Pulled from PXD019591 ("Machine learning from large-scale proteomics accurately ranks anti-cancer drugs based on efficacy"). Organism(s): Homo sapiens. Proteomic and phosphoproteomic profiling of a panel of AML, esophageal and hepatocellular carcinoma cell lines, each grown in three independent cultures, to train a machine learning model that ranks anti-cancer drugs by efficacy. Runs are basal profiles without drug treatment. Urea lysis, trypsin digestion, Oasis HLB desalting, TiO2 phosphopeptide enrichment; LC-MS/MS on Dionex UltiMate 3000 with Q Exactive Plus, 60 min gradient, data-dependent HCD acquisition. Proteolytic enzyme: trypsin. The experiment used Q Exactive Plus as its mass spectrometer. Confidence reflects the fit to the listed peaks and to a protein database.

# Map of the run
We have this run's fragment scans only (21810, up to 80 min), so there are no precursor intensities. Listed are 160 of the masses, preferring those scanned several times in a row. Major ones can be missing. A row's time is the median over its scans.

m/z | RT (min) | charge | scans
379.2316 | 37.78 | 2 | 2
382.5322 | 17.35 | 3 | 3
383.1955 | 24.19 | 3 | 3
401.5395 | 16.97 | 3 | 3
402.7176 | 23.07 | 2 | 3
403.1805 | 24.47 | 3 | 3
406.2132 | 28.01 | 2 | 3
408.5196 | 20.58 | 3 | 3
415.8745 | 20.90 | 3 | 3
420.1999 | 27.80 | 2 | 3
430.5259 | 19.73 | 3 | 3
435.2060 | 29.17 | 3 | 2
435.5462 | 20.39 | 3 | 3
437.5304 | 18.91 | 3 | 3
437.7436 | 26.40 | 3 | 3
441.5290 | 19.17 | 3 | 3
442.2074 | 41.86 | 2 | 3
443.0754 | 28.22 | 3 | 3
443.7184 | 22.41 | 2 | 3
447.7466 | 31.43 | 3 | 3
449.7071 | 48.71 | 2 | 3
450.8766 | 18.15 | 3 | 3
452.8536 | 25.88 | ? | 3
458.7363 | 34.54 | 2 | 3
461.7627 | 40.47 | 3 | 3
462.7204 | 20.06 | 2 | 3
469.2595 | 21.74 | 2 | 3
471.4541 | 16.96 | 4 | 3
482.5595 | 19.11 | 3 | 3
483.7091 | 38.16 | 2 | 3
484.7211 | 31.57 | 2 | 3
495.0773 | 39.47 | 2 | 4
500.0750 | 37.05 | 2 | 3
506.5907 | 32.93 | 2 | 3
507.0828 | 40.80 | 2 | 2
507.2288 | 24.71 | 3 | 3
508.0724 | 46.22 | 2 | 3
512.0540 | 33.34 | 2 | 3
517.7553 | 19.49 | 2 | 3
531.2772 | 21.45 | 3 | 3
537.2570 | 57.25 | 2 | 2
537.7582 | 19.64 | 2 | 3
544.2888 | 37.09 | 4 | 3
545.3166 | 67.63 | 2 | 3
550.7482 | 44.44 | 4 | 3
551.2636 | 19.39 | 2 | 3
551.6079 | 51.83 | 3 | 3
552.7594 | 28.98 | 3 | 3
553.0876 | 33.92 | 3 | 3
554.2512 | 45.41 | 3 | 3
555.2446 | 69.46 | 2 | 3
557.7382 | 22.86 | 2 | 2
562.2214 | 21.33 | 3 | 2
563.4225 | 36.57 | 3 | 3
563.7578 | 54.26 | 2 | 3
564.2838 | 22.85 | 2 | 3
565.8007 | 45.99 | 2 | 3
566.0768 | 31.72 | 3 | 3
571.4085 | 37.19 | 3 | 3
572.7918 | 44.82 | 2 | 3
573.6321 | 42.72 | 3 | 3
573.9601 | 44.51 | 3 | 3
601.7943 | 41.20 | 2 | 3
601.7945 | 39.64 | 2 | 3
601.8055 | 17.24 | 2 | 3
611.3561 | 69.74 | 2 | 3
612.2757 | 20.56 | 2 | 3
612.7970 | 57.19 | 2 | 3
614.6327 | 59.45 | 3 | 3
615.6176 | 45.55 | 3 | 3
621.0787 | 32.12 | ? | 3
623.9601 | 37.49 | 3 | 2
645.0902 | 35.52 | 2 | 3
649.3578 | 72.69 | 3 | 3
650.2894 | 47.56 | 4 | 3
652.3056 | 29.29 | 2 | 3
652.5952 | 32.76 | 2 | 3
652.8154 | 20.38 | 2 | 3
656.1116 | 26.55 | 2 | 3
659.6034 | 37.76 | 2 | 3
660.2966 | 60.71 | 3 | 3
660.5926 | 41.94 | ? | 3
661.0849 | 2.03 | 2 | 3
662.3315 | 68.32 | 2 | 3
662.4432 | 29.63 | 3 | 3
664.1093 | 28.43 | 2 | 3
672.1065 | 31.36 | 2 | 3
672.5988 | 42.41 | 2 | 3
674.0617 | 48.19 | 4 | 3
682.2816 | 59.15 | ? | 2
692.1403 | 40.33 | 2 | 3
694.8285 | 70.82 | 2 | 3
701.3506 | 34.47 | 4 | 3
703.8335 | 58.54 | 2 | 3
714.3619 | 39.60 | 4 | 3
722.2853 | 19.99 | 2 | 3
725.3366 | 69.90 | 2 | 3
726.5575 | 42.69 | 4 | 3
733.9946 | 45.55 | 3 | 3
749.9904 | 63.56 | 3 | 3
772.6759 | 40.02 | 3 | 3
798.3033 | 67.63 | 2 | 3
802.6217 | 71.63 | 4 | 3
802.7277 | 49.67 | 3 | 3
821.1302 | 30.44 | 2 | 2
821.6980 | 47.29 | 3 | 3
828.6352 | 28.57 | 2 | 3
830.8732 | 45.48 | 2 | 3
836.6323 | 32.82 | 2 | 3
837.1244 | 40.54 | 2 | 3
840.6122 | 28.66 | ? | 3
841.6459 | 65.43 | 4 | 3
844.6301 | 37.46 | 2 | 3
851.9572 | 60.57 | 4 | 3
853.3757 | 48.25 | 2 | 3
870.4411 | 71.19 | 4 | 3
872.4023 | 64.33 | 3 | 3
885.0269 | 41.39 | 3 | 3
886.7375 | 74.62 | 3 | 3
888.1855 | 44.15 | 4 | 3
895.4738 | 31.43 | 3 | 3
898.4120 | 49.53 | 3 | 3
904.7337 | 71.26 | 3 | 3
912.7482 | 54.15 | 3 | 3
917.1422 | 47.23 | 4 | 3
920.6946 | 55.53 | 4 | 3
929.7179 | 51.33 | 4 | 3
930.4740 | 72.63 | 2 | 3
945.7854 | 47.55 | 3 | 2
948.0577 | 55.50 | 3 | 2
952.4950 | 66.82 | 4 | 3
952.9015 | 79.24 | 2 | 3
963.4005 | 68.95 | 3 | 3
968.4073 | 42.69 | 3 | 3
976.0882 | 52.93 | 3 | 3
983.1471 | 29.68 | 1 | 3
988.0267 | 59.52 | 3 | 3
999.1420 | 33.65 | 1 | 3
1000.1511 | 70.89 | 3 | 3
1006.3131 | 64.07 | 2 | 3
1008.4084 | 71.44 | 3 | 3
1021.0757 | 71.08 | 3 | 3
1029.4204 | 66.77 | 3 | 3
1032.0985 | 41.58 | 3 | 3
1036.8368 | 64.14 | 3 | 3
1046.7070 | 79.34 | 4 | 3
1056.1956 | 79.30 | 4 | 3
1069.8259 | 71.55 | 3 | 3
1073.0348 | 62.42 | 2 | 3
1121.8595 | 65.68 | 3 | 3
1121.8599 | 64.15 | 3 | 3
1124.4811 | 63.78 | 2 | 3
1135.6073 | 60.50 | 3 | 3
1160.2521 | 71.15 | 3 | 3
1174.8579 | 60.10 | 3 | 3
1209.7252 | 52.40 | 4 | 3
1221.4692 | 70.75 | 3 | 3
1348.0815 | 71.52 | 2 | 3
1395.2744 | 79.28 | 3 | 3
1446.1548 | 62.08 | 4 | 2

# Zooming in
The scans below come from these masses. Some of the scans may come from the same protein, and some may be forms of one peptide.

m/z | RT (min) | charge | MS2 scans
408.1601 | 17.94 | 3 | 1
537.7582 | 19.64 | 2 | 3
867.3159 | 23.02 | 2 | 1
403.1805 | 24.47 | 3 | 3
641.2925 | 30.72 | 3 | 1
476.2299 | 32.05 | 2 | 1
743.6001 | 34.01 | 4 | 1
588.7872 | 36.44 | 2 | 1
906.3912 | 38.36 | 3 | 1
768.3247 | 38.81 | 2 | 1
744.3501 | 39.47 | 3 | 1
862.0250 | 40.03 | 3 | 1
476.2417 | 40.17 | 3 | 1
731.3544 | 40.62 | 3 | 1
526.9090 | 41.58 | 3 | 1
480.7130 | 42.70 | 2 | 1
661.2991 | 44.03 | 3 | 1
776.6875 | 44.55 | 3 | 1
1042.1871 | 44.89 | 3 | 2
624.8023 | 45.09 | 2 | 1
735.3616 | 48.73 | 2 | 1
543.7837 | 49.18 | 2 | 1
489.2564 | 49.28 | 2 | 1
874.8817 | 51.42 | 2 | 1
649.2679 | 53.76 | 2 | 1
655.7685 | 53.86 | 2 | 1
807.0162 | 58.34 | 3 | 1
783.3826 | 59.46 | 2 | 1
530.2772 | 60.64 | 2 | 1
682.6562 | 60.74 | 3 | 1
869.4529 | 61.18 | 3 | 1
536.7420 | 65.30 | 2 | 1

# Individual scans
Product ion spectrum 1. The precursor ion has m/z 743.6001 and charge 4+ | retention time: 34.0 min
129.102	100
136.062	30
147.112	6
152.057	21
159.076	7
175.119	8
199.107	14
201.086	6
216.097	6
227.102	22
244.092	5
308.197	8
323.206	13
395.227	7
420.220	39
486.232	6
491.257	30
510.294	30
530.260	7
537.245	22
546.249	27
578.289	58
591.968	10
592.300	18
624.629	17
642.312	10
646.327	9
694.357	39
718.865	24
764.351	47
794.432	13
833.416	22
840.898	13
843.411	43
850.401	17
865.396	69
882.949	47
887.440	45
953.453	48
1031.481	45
Top hit: AEKPPLSASS(ph)PQQRPPEPETGESAGTSR (confidence 0.60); else AEKPPLSAS(ph)SPQQRPPEPETGESAGTSR (confidence 0.15); else AEKPPLSASSPQQRPPEPET(ph)GESAGTSR (confidence 0.10)
The site of the modification is ambiguous.
Fragment matches, taking the likeliest candidate: y1 175.119 | y4 420.220 | y5 491.257 | y6 578.289 | y8 764.351 | y9 865.396 | y11 2+ 546.249 | b2 201.086 | b8 794.432 | y11-H2O 2+ 537.245 | y16-H2O 2+ 840.898 | y18-H2O 2+ 953.453 | internal SAG 216.097 | internal PPL 308.197 | internal KPP 323.206 | internal PPLS 395.227

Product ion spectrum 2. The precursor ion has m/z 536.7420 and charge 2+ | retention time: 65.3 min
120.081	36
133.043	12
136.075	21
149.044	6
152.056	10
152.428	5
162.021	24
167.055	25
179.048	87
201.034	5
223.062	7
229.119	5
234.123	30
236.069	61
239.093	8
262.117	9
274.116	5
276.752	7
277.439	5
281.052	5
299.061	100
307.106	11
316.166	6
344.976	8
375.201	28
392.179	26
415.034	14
Top hit: NFLYDIAGC(cam) (confidence 0.99)
Fragment matches: y1 179.048 | y2 236.069 | y3 307.106 | b2 262.117 | b3 375.201 | a2 234.123 | internal DI 229.119 | internal LYD 392.179 | imm(F) 120.081 | imm(C(cam)) 133.043 | imm(Y) 136.075

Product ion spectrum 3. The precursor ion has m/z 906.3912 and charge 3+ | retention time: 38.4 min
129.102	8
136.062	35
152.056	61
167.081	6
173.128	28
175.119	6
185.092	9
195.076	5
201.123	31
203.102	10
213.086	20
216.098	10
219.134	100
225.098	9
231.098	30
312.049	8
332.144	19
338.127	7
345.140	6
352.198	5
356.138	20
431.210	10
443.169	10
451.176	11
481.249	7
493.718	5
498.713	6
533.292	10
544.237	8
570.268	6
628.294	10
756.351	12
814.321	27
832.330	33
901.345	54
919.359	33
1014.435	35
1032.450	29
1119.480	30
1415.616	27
Top hit: MSHSSSGSASLSQVS(ph)PGKETDQTETV (confidence 0.75); else MSHSSSGSASLSQVSPGKET(ph)DQTETV (confidence 0.05)
The site of the modification is ambiguous.
Fragment matches, taking the likeliest candidate: y2 219.134 | b3 356.138 | b4 443.169 | b9 832.330 | b10 919.359 | b11 1032.450 | b12 1119.480 | y2-H2O 201.123 | y4-H2O 431.210 | b3-H2O 338.127 | b4-H2O 2+ 213.086 | b9-H2O 814.321 | b10-H2O 901.345 | b10-H2O 2+ 451.176 | b11-H2O 1014.435 | b15-H3PO4 1415.616 | internal ET-CO 203.102 | internal SQ 216.098 | internal SH 225.098 | internal ET 231.098 | internal TET 332.144 | internal TDQ 345.140 | internal PGKETD 628.294

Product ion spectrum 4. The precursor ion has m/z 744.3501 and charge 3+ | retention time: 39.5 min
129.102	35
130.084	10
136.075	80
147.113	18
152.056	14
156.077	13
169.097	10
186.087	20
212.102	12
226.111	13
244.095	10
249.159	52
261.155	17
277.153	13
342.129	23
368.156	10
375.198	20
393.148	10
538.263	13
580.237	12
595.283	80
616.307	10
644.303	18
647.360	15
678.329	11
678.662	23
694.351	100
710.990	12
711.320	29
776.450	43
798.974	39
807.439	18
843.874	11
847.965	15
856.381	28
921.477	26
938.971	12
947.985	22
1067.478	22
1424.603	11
Top hit: YLTEHPDPNNENIVGYNNK (confidence 0.99)
Fragment matches: y1 147.113 | y2 261.155 | y3 375.198 | y4 538.263 | y5 595.283 | y6 694.351 | y7 807.439 | y8 921.477 | b2 277.153 | b5 644.303 | b7 856.381 | b9 1067.478 | b12 1424.603 | y1-H2O 129.102 | y1-NH3 130.084 | a2 249.159 | a5 616.307 | internal PN 212.102 | internal TEH 368.156 | imm(Y) 136.075

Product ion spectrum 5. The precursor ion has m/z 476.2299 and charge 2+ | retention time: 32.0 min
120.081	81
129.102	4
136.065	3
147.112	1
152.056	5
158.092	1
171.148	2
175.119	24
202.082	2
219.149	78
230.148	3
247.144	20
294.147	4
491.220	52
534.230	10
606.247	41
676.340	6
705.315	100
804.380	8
Top hit: FVVDSNDR (confidence 0.99)
Fragment matches: y1 175.119 | y4 491.220 | y5 606.247 | y6 705.315 | y7 804.380 | b2 247.144 | y1-NH3 158.092 | a2 219.149 | internal SN 202.082 | imm(F) 120.081

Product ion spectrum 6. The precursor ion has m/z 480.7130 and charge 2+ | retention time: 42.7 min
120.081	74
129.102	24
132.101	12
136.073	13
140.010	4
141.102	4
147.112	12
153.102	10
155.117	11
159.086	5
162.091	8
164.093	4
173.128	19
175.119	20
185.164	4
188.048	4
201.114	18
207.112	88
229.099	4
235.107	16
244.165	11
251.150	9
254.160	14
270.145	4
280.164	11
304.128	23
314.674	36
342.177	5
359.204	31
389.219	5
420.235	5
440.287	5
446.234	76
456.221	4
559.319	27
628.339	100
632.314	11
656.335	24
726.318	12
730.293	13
Top hit: SFS(ph)ISPSR (confidence 0.99)
Fragment matches: y1 175.119 | y3 359.204 | y4 446.234 | y5 559.319 | y5 2+ 280.164 | y6 726.318 | b2 235.107 | y3-NH3 342.177 | y6-H3PO4 628.339 | y6-H3PO4 2+ 314.674 | b3-H3PO4 304.128 | a2 207.112 | imm(F) 120.081

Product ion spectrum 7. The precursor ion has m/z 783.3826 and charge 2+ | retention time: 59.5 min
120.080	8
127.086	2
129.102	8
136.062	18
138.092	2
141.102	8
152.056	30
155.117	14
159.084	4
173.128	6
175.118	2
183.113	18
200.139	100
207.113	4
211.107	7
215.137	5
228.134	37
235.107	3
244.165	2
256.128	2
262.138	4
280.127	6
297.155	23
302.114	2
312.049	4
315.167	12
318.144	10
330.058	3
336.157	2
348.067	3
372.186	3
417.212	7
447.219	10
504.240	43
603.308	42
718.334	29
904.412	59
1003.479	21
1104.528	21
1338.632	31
Top hit: NISFTVWDVGGQDK (confidence 0.99)
Fragment matches: y2 262.138 | y4 447.219 | y5 504.240 | y6 603.308 | y7 718.334 | y8 904.412 | y9 1003.479 | y10 1104.528 | y12 1338.632 | b2 228.134 | b3 315.167 | y1-H2O 129.102 | y3-H2O 372.186 | b2-NH3 211.107 | b3-H2O 297.155 | a2 200.139 | internal SF-CO 207.113 | internal SF 235.107 | internal WD 302.114 | internal SFT-H2O 318.144 | internal SFT 336.157 | imm(F) 120.080

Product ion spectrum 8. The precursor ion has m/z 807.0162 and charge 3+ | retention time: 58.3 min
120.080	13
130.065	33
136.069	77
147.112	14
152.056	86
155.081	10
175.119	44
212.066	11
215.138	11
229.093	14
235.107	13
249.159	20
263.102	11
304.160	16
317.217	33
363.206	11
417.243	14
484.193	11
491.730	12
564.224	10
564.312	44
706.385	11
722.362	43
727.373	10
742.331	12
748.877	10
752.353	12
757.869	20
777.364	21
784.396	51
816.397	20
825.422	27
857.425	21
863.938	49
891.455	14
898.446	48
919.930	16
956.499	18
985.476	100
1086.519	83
Top hit: NNWS(ph)PPVQSNETSNGYFLER (confidence 0.98)
Fragment matches: y1 175.119 | y2 304.160 | y3 417.243 | y4 564.312 | y5 727.373 | y6 784.396 | y7 898.446 | y8 985.476 | y9 1086.519 | b2 229.093 | b2-NH3 212.066 | b4-H3PO4 484.193 | b7-H3PO4 777.364 | imm(F) 120.080

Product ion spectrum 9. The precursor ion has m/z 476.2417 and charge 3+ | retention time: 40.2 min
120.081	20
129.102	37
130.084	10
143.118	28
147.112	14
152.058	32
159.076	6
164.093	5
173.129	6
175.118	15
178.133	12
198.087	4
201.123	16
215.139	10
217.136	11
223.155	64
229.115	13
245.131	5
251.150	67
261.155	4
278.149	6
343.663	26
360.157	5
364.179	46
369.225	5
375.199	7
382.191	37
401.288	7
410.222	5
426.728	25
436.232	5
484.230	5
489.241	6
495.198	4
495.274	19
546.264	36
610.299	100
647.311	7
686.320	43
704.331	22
Top hit: HIMIDLGTGNNNK (confidence 0.99)
Fragment matches: y1 147.112 | y2 261.155 | y3 375.199 | y4 489.241 | y5 546.264 | y6 647.311 | y7 704.331 | b2 251.150 | b3 382.191 | b4 495.274 | b5 610.299 | y1-H2O 129.102 | y1-NH3 130.084 | y7-H2O 686.320 | y7-H2O 2+ 343.663 | b3-H2O 364.179 | a2 223.155 | internal GT 159.076 | internal IM-CO 217.136 | internal IM 245.131 | internal MID 360.157

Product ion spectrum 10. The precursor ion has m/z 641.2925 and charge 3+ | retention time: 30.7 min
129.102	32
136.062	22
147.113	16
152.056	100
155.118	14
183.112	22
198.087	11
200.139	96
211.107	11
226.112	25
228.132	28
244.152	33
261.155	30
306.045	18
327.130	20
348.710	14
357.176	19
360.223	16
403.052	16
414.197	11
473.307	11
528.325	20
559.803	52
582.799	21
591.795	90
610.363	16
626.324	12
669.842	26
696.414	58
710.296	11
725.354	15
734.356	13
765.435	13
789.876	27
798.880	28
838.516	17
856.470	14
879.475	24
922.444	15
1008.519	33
Top hit: NLEESSGVENS(ph)PAGARPK (confidence 0.95)
Fragment matches: y1 147.113 | y5 528.325 | y7 696.414 | y7 2+ 348.710 | b2 228.132 | b3 357.176 | y1-H2O 129.102 | y8-H3PO4 765.435 | y9-H3PO4 879.475 | y10-H3PO4 1008.519 | y13-H3PO4 2+ 626.324 | y14-H3PO4 2+ 669.842 | y15-H3PO4 2+ 734.356 | y16-H3PO4 2+ 798.880 | b2-NH3 211.107 | a2 200.139

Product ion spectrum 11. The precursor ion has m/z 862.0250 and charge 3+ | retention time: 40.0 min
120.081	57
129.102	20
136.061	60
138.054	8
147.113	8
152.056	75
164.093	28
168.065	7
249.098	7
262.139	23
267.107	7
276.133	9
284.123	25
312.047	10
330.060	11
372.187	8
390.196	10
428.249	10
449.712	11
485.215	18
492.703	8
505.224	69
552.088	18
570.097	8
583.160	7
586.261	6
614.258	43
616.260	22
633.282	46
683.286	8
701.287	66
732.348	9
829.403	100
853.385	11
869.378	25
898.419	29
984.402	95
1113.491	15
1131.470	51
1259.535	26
Top hit: AFEHESPADFQNSQS(ph)PVQDQDK (confidence 0.95)
Fragment matches: y1 147.113 | y2 262.139 | y3 390.196 | y4 505.224 | y5 633.282 | y6 732.348 | y7 829.403 | b4 485.215 | b5 614.258 | b6 701.287 | b8 869.378 | b9 984.402 | b9 2+ 492.703 | b10 1131.470 | b11 1259.535 | y1-H2O 129.102 | y3-H2O 372.187 | y5-NH3 616.260 | y8-H3PO4 898.419 | y8-H3PO4 2+ 449.712 | a5 586.261 | internal EH-H2O 249.098 | internal EH 267.107 | internal FQ 276.133 | internal PAD 284.123 | imm(F) 120.081

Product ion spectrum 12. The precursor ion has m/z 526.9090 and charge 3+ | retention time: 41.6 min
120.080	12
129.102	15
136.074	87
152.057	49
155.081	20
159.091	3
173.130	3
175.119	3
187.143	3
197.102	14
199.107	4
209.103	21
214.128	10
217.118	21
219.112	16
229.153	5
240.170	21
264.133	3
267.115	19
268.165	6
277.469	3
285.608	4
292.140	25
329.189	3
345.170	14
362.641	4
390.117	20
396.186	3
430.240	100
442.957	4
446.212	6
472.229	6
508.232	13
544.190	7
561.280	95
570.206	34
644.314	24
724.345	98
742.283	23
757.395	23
Top hit: AHT(ph)PTPGIYMGRPT (confidence 0.98)
Fragment matches: y2 217.118 | y4 430.240 | y5 561.280 | y6 724.345 | b2 209.103 | b3 390.117 | b7 742.283 | y2-H2O 199.107 | b3-H3PO4 292.140 | b5-H2O 570.206 | b5-H2O 2+ 285.608 | b7-H3PO4 644.314 | b7-H2O 2+ 362.641 | b8-H3PO4 757.395 | internal PG 155.081 | internal GR 214.128 | internal PGI 268.165 | internal MGR 345.170 | internal YMGR 508.232 | imm(Y) 136.074

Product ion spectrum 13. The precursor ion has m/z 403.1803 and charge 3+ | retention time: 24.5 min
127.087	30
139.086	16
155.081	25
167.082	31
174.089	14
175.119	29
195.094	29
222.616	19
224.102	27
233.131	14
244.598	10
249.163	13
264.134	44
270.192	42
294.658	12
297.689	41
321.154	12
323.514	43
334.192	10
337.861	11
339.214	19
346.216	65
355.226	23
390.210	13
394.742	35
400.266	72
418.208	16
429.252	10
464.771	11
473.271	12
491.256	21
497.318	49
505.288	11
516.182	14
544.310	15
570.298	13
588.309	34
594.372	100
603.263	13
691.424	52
Top hit: T(ph)AS(ph)PPPPPKR (confidence 0.99)
Fragment matches: y1 175.119 | y3 400.266 | y4 497.318 | y4 2+ 249.163 | y5 594.372 | y5 2+ 297.689 | y6 691.424 | y6 2+ 346.216 | y7 2+ 394.742 | y8-H3PO4 2+ 429.252 | y9-H3PO4 2+ 464.771 | b2-H3PO4 155.081 | b5-H3PO4 516.182

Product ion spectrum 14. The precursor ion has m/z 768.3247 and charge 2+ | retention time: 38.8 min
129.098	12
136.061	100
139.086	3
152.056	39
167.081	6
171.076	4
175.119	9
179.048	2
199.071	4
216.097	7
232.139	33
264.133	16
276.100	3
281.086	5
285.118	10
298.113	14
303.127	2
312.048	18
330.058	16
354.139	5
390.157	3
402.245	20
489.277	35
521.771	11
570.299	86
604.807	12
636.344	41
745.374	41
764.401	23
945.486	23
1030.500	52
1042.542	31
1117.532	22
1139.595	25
Top hit: SSQSS(ph)SQQFSGIGR (confidence 0.55); else SSQSSS(ph)QQFSGIGR (confidence 0.35); else SSQS(ph)SSQQFSGIGR (confidence 0.05)
The site of the modification is ambiguous.
Fragment matches, taking the likeliest candidate: y1 175.119 | y2 232.139 | y4 402.245 | y5 489.277 | y6 636.344 | y7 764.401 | b3 303.127 | b4 390.157 | b3-H2O 285.118

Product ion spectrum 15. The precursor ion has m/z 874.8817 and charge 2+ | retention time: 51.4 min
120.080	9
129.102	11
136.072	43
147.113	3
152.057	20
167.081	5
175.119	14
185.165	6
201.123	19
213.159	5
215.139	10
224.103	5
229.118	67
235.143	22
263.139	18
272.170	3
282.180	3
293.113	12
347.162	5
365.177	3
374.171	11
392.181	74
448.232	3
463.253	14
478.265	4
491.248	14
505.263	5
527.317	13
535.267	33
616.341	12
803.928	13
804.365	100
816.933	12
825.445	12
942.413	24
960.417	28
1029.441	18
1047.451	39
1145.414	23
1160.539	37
Top hit: VEYVLSSS(ph)PGDSC(cam)LR (confidence 0.80); else VEYVLSS(ph)SPGDSC(cam)LR (confidence 0.15)
The site of the modification is ambiguous.
Fragment matches, taking the likeliest candidate: y1 175.119 | y3 448.232 | y4 535.267 | y7 804.365 | b2 229.118 | b3 392.181 | b4 491.248 | y9-H3PO4 960.417 | y10-H3PO4 1047.451 | y11-H3PO4 1160.539 | b3-H2O 374.171 | a2 201.123 | a4 463.253 | internal VL-CO 185.165 | internal VL 213.159 | internal YV-CO 235.143 | internal YV 263.139 | internal EY 293.113 | internal EYVL 505.263

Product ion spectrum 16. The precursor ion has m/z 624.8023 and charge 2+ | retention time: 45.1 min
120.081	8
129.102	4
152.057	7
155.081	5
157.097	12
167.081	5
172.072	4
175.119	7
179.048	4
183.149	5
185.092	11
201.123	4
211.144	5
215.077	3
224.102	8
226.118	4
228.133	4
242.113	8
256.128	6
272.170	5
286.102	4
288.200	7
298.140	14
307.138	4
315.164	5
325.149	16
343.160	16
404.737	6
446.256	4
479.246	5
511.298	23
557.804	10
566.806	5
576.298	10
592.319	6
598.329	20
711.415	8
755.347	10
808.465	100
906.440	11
Top hit: SPGTPLSPGS(ph)LR (confidence 0.70); else SPGTPLS(ph)PGSLR (confidence 0.25)
The site of the modification is ambiguous.
Fragment matches, taking the likeliest candidate: y1 175.119 | y2 288.200 | y8 906.440 | b2 185.092 | b3 242.113 | b4 343.160 | y5-H3PO4 511.298 | y6-H3PO4 598.329 | y7-H3PO4 711.415 | y8-H3PO4 808.465 | y8-H3PO4 2+ 404.737 | b2-H2O 167.081 | b3-H2O 224.102 | b4-H2O 325.149 | a2 157.097 | a4 315.164 | internal PG 155.081 | internal PL-CO 183.149 | internal LS 201.123 | internal PL 211.144 | internal PGT 256.128

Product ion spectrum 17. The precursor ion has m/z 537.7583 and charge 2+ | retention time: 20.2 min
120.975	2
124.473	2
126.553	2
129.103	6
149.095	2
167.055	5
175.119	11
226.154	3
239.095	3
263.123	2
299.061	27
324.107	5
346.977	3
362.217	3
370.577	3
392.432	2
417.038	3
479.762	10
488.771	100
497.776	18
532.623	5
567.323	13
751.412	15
Top hit: RS(ph)PSPPPTR (confidence 0.90)
Fragment matches: y1 175.119 | y5 567.323 | y7 751.412 | b2 324.107 | prec-H3PO4 2+ 488.771

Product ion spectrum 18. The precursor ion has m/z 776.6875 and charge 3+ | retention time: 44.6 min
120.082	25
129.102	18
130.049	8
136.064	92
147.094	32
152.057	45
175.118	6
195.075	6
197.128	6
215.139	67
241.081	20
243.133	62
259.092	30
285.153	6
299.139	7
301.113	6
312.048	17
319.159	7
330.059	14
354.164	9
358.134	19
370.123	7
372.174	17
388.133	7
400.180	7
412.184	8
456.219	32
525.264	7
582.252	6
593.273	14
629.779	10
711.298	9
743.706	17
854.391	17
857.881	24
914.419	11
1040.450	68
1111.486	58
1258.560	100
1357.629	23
Top hit: IEEELGDNAVFAGENFHHGDK (confidence 0.99)
Fragment matches: y3 319.159 | y4 456.219 | y5 593.273 | y7 854.391 | y9 1040.450 | y10 1111.486 | y11 1258.560 | y11 2+ 629.779 | y12 1357.629 | y16 2+ 857.881 | y17 2+ 914.419 | b2 243.133 | b3 372.174 | y1-H2O 129.102 | b3-H2O 354.164 | a2 215.139 | internal EE-H2O 241.081 | internal EE 259.092 | internal NAV 285.153 | internal DNA 301.113 | internal GDNA 358.134 | internal EEE-H2O 370.123 | internal EEE 388.133 | internal LGDN 400.180 | imm(F) 120.082

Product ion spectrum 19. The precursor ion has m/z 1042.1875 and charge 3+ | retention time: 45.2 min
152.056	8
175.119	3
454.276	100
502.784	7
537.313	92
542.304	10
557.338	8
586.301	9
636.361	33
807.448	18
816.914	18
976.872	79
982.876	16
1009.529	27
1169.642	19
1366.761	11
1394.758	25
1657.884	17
Top hit: AATAARPPAPPPAPQPPS(ph)PTPS(ph)PPRPTLAR (confidence 0.80); else AATAARPPAPPPAPQPPSPT(ph)PS(ph)PPRPTLAR (confidence 0.05)
The site of the modification is ambiguous.
Fragment matches, taking the likeliest candidate: y1 175.119 | y5 557.338 | y8 2+ 454.276 | y10 2+ 586.301 | b6 542.304 | b9 807.448 | b13 1169.642 | b15 1394.758 | y10-H3PO4 2+ 537.313 | y12-H3PO4 2+ 636.361 | y15-H3PO4 2+ 816.914 | b18-H3PO4 1657.884 | a15 1366.761 | prec-H3PO4 3+ 1009.529

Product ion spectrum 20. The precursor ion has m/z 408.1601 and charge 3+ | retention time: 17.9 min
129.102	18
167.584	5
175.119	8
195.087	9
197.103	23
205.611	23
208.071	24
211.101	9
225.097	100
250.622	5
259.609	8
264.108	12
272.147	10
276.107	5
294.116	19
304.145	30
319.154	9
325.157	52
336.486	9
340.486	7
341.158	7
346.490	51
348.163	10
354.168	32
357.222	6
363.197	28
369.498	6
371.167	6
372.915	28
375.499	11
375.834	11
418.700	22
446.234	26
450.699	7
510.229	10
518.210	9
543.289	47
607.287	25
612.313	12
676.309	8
Top hit: SHS(ph)HSPM(ox)STR (confidence 0.55); else SHSHS(ph)PM(ox)STR (confidence 0.40)
The site of the modification is ambiguous.
Fragment matches, taking the likeliest candidate: y1 175.119 | y3 363.197 | y4 510.229 | y5 607.287 | y5 2+ 304.145 | b2 225.097 | y4-CH4SO 446.234 | y5-CH4SO 543.289 | y5-CH4SO 2+ 272.147 | y6-H2O 676.309 | y8-H3PO4 2+ 450.699 | b3-H3PO4 294.116 | b5-H3PO4 518.210 | b5-H3PO4 2+ 259.609 | a2 197.103 | prec-H3PO4 3+ 375.499 | prec-H3PO4 3+ M+1 375.834

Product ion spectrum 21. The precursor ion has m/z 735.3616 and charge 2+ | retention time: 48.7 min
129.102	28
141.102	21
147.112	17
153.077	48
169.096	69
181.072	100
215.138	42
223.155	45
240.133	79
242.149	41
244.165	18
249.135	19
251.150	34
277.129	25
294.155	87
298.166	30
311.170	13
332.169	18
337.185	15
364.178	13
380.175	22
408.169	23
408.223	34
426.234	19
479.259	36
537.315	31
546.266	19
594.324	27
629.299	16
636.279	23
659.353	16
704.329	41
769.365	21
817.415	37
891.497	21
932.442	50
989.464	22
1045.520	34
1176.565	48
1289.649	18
Compared with scan 9, this peptide measures about 43.01 Da heavier. The peaks in common include scan 9's y1, y5 and y7. Moved by the same mass: scan 9's b2 to 294.155.
Top hit: (carb)-HIMIDLGTGNNNK (confidence 0.85)
Fragment matches: y1 147.112 | y5 546.266 | y7 704.329 | y8 817.415 | y9 932.442 | y10 1045.520 | y11 1176.565 | y12 1289.649 | b1 181.072 | b2 294.155 | y1-H2O 129.102 | y6-H2O 629.299 | a1 153.077

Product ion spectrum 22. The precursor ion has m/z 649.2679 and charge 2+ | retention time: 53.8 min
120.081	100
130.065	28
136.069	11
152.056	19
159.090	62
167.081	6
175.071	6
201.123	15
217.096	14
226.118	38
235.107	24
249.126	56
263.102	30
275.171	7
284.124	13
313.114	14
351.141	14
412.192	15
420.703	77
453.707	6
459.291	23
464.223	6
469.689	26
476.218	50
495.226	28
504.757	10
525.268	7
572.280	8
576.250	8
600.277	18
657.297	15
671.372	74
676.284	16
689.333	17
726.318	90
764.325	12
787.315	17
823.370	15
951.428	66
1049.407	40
Top hit: FDLSHGS(ph)PQMV (confidence 0.99)
Fragment matches: y2 249.126 | b2 263.102 | b5 600.277 | b6 657.297 | b9 1049.407 | b7-H3PO4 726.318 | b8-H3PO4 823.370 | b8-H3PO4 2+ 412.192 | b9-H3PO4 951.428 | b9-H3PO4 2+ 476.218 | a2 235.107 | a5 572.280 | internal LS 201.123 | internal PQ 226.118 | imm(F) 120.081

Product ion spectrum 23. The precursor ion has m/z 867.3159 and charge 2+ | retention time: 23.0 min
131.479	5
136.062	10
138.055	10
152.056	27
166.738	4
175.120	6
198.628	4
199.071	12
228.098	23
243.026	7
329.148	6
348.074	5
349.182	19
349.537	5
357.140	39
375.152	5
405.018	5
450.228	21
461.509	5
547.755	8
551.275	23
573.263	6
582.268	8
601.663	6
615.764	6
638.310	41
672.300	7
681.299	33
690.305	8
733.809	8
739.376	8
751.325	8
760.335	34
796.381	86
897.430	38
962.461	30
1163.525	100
Top hit: TGSES(ph)S(ph)QTGTSTTSSR (confidence 0.45); else TGS(ph)ESS(ph)QTGTSTTSSR (confidence 0.30); else TGS(ph)ES(ph)SQTGTSTTSSR (confidence 0.10); else T(ph)GSESS(ph)QTGTSTTSSR (confidence 0.05)
The site of the modification is ambiguous.
Fragment matches, taking the likeliest candidate: y1 175.120 | y3 349.182 | y4 450.228 | y5 551.275 | y6 638.310 | y8 796.381 | y9 897.430 | b4 375.152 | y11-H3PO4 2+ 547.755 | b3-H2O 228.098 | b4-H2O 357.140

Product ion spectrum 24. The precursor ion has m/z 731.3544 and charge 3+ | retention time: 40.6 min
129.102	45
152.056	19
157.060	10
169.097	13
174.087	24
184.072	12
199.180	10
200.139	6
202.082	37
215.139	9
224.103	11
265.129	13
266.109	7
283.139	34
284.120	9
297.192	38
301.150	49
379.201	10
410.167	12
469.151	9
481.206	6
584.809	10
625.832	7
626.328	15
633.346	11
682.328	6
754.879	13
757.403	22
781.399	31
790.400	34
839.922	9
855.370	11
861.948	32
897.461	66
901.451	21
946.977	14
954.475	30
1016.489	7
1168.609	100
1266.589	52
Top hit: NSVAGSNPAKPGLGSPGRYS(ph)PV (confidence 0.85)
Fragment matches: y2 215.139 | y7 855.370 | y12 1266.589 | b2 202.082 | b3 301.150 | b14 2+ 625.832 | y7-H3PO4 757.403 | y7-H3PO4 2+ 379.201 | y9-H3PO4 901.451 | y12-H3PO4 1168.609 | y12-H3PO4 2+ 584.809 | y18-H3PO4 2+ 861.948 | b2-H2O 184.072 | b3-H2O 283.139 | b3-NH3 284.120 | a2 174.087 | internal PA 169.097 | internal AK 200.139 | internal PAK 297.192

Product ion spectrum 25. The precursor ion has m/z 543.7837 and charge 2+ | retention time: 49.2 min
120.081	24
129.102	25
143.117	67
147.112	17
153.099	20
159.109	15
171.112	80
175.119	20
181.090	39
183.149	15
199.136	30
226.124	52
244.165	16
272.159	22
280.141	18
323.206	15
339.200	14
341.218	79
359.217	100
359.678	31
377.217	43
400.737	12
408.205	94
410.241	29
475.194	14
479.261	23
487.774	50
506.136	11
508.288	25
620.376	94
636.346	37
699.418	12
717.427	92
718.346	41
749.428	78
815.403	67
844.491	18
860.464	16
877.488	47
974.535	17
Top hit: GLTPPLS(ph)PPK (confidence 0.99)
Fragment matches: y1 147.112 | y2 244.165 | y3 341.218 | y6 718.346 | y6 2+ 359.678 | y7 815.403 | y7 2+ 408.205 | b2 171.112 | b3 272.159 | y1-H2O 129.102 | y3-H2O 323.206 | y4-H3PO4 410.241 | y6-H3PO4 620.376 | y7-H3PO4 717.427 | y7-H3PO4 2+ 359.217 | b2-H2O 153.099 | a2 143.117 | internal PPLS(ph) 475.194

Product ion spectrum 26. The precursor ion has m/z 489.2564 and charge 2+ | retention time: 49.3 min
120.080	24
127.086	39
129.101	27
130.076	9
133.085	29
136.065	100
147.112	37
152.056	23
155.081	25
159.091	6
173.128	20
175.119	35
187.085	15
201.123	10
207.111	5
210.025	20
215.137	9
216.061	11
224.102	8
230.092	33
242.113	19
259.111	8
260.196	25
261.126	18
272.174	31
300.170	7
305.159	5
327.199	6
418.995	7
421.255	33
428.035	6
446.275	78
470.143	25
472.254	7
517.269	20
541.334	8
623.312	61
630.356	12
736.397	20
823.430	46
Top hit: GPSLIPS(ph)VK (confidence 0.98)
Fragment matches: y1 147.112 | y5 623.312 | y6 736.397 | y7 823.430 | b2 155.081 | b3 242.113 | y1-H2O 129.101 | b3-H2O 224.102 | a2 127.086

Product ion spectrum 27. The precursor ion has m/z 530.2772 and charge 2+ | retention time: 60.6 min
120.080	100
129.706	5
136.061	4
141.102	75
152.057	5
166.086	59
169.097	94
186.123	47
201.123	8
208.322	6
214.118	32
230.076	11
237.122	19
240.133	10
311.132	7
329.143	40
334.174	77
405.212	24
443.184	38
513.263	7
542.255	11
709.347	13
Top hit: NVNDVIAPAF (confidence 0.99)
Fragment matches: y1 166.086 | y2 237.122 | y3 334.174 | y4 405.212 | b2 214.118 | b4 443.184 | b5 542.255 | b3-NH3 311.132 | b7-NH3 709.347 | a2 186.123 | internal AP-CO 141.102 | internal AP 169.097 | internal ND 230.076 | internal APA 240.133 | internal VND 329.143 | imm(F) 120.080

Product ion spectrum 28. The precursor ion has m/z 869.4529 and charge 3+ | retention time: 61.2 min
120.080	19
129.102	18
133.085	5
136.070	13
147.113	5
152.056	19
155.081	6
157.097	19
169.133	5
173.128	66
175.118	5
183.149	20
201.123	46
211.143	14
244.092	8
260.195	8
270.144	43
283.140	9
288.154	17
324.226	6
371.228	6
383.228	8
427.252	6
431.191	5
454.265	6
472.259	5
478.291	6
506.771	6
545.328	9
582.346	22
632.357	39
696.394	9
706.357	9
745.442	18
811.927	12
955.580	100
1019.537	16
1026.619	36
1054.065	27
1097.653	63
Top hit: SLSLASTSRDS(ph)PGAVAAPLISGVEIK (confidence 0.65); else SLSLAS(ph)TSRDSPGAVAAPLISGVEIK (confidence 0.15); else SLSLASTS(ph)RDSPGAVAAPLISGVEIK (confidence 0.05)
The site of the modification is ambiguous.
Fragment matches, taking the likeliest candidate: y1 147.113 | y2 260.195 | y5 545.328 | y6 632.357 | y7 745.442 | y9 955.580 | y9 2+ 478.291 | y10 1026.619 | y11 1097.653 | b2 201.123 | b3 288.154 | y1-H2O 129.102 | y3-H2O 371.228 | b3-H2O 270.144 | b4-H2O 383.228 | b5-H2O 454.265 | b15-H3PO4 2+ 706.357 | a2 173.128 | internal PG 155.081 | internal GV 157.097 | internal PL-CO 183.149 | internal PL 211.143 | internal PLI 324.226

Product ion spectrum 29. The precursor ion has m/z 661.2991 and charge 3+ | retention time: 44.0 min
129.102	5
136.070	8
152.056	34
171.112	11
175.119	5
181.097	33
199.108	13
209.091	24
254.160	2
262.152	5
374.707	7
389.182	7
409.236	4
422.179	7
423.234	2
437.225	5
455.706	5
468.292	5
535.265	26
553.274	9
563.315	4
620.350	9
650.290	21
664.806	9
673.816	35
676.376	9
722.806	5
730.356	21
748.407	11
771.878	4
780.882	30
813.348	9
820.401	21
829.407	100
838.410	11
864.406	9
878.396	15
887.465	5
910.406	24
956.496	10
Top hit: EPPTIRPNS(ph)PYDLC(cam)SR (confidence 0.99)
Fragment matches: y1 175.119 | y2 262.152 | y3 422.179 | y4 535.265 | y5 650.290 | y6 813.348 | y7 910.406 | y7 2+ 455.706 | y11 2+ 722.806 | y14 2+ 878.396 | y11-H3PO4 2+ 673.816 | y12-H3PO4 2+ 730.356 | y13-H3PO4 2+ 780.882 | y14-H3PO4 2+ 829.407 | b2-H2O 209.091 | b6-H2O 676.376 | b8-H2O 887.465 | a2 199.108 | internal RP 254.160 | internal PTIR 468.292

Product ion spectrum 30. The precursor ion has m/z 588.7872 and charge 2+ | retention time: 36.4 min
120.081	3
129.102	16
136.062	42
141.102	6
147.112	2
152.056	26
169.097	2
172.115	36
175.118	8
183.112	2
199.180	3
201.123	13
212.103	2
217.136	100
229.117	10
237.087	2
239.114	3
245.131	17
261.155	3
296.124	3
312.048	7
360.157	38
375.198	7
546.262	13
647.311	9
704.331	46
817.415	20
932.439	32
Compared with scan 9, the neutral mass is about 250.14 Da lighter. Recurring here: scan 9's y1, y2, y3, y5, y6 and y7. Shifted by that mass: scan 9's b4 to 245.131 (b2 here), b5 to 360.157 (b3 here).
Top hit: MIDLGTGNNNK (confidence 0.99)
Fragment matches: y1 147.112 | y2 261.155 | y3 375.198 | y5 546.262 | y6 647.311 | y7 704.331 | y8 817.415 | y9 932.439 | b2 245.131 | b3 360.157 | y1-H2O 129.102 | a2 217.136 | internal ID-CO 201.123 | internal ID 229.117

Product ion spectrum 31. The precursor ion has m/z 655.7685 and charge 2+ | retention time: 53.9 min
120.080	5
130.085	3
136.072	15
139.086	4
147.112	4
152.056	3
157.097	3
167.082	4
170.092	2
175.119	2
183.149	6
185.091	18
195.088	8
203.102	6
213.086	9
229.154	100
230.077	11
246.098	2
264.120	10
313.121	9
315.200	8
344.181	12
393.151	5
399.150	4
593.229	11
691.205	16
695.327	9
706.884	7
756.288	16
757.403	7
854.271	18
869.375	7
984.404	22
Top hit: HGS(ph)EEAYIDPI (confidence 0.99)
Fragment matches: y2 229.154 | y3 344.181 | b2 195.088 | b6 691.205 | b7 854.271 | b4-H3PO4 393.151 | b6-H3PO4 593.229 | b7-H3PO4 756.288 | b8-H3PO4 869.375 | b9-H3PO4 984.404 | internal DP-CO 185.091 | internal DP 213.086

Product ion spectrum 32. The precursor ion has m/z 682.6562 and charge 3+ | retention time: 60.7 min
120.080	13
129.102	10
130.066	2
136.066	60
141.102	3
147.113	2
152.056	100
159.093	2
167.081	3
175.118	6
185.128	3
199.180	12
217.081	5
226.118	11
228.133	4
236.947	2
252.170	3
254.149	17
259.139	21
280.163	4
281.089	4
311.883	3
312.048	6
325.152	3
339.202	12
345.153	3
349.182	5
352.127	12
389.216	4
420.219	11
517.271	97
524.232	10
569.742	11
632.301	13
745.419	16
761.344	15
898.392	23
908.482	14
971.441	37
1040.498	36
Top hit: DKLLQFYPS(ph)LEDPASSR (confidence 0.99)
Fragment matches: y1 175.118 | y3 349.182 | y4 420.219 | y5 517.271 | y5 2+ 259.139 | y6 632.301 | y7 761.344 | y10 2+ 569.742 | b6 745.419 | b7 908.482 | y10-H3PO4 1040.498 | b2-H2O 226.118 | b3-H2O 339.202 | internal S(ph)L 281.089 | internal LQF 389.216 | imm(F) 120.080

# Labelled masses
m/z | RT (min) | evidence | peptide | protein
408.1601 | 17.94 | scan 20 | SHS(ph)HSPM(ox)STR (site uncertain) | TRA2B
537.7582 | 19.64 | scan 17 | RS(ph)PSPPPTR | SRRM1
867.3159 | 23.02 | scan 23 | TGSES(ph)S(ph)QTGTSTTSSR (site uncertain) | EIF4B
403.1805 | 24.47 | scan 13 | T(ph)AS(ph)PPPPPKR | SRRM1
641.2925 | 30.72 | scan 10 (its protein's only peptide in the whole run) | NLEESSGVENS(ph)PAGARPK | SCFD1 (rests on one peptide)
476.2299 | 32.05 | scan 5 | FVVDSNDR | ARF1 (or a close relative)
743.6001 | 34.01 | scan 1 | AEKPPLSASS(ph)PQQRPPEPETGESAGTSR (site uncertain) | TSC22D4
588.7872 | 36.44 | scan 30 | MIDLGTGNNNK | TXNL4A
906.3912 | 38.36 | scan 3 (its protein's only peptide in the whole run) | MSHSSSGSASLSQVS(ph)PGKETDQTETV (site uncertain) | SUPT20H (rests on one peptide)
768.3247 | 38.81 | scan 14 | SSQSS(ph)SQQFSGIGR (site uncertain) | DDX17
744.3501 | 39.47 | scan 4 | YLTEHPDPNNENIVGYNNK | PRPF8
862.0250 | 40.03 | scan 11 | AFEHESPADFQNSQS(ph)PVQDQDK | RBM6
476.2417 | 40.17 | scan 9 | HIMIDLGTGNNNK | TXNL4A
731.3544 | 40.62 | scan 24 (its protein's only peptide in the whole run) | NSVAGSNPAKPGLGSPGRYS(ph)PV | ANKLE2 (rests on one peptide)
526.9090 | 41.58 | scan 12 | AHT(ph)PTPGIYMGRPT | TRA2A
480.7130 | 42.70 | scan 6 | SFS(ph)ISPSR | SON
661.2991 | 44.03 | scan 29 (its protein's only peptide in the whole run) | EPPTIRPNS(ph)PYDLC(cam)SR | USP28 (rests on one peptide)
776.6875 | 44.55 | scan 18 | IEEELGDNAVFAGENFHHGDK | ENO1 of Saccharomyces cerevisiae, a contaminant
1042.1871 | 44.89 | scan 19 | AATAARPPAPPPAPQPPS(ph)PTPS(ph)PPRPTLAR (site uncertain) | AKT1S1 (or a close relative)
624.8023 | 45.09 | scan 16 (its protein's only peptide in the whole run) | SPGTPLSPGS(ph)LR (site uncertain) | SLCO4A1 (rests on one peptide)
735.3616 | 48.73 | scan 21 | (carb)-HIMIDLGTGNNNK | TXNL4A
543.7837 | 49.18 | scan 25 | GLTPPLS(ph)PPK | PRR12
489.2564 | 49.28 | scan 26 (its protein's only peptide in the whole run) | GPSLIPS(ph)VK | EPC1 (rests on one peptide)
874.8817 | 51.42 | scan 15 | VEYVLSSS(ph)PGDSC(cam)LR (site uncertain) | PUM1
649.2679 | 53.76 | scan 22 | FDLSHGS(ph)PQMV | KSR1
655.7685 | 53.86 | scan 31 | HGS(ph)EEAYIDPI | LAT2
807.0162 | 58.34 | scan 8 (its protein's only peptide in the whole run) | NNWS(ph)PPVQSNETSNGYFLER | USP9X (rests on one peptide)
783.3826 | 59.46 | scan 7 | NISFTVWDVGGQDK | ARF1 (or a close relative)
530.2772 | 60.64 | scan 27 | NVNDVIAPAF | ENO1 of Saccharomyces cerevisiae, a contaminant
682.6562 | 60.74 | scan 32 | DKLLQFYPS(ph)LEDPASSR | LAT2
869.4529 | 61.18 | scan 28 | SLSLASTSRDS(ph)PGAVAAPLISGVEIK (site uncertain) | VPS13D
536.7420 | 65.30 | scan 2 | NFLYDIAGC(cam) | GMPS

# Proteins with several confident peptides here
- Scans 5 and 7: 2 peptides of ADP-ribosylation factor 1 (ARF1, P84077). These scans cover residues 60-73 and 90-97 of its 181 residues. Each could also come from a close relative.
- Scans 9, 21 and 30: 2 peptides of Thioredoxin-like protein 4A (TXNL4A, P83876). These scans cover residues 89-101 of its 142 residues.
- Scans 13 and 17: 2 peptides of Serine/arginine repetitive matrix protein 1 (SRRM1, Q8IYB3). These scans cover residues 548-556 and 614-623 of its 904 residues.
- Scans 18 and 27: 2 peptides of Enolase 1 (ENO1, P00924, Saccharomyces cerevisiae), a common contaminant. These scans cover residues 68-77 and 416-436 of its 437 residues.
- Scans 31 and 32: 2 peptides of Linker for activation of T-cells family member 2 (LAT2, Q9GZY6). These scans cover residues 78-94 and 104-114 of its 243 residues.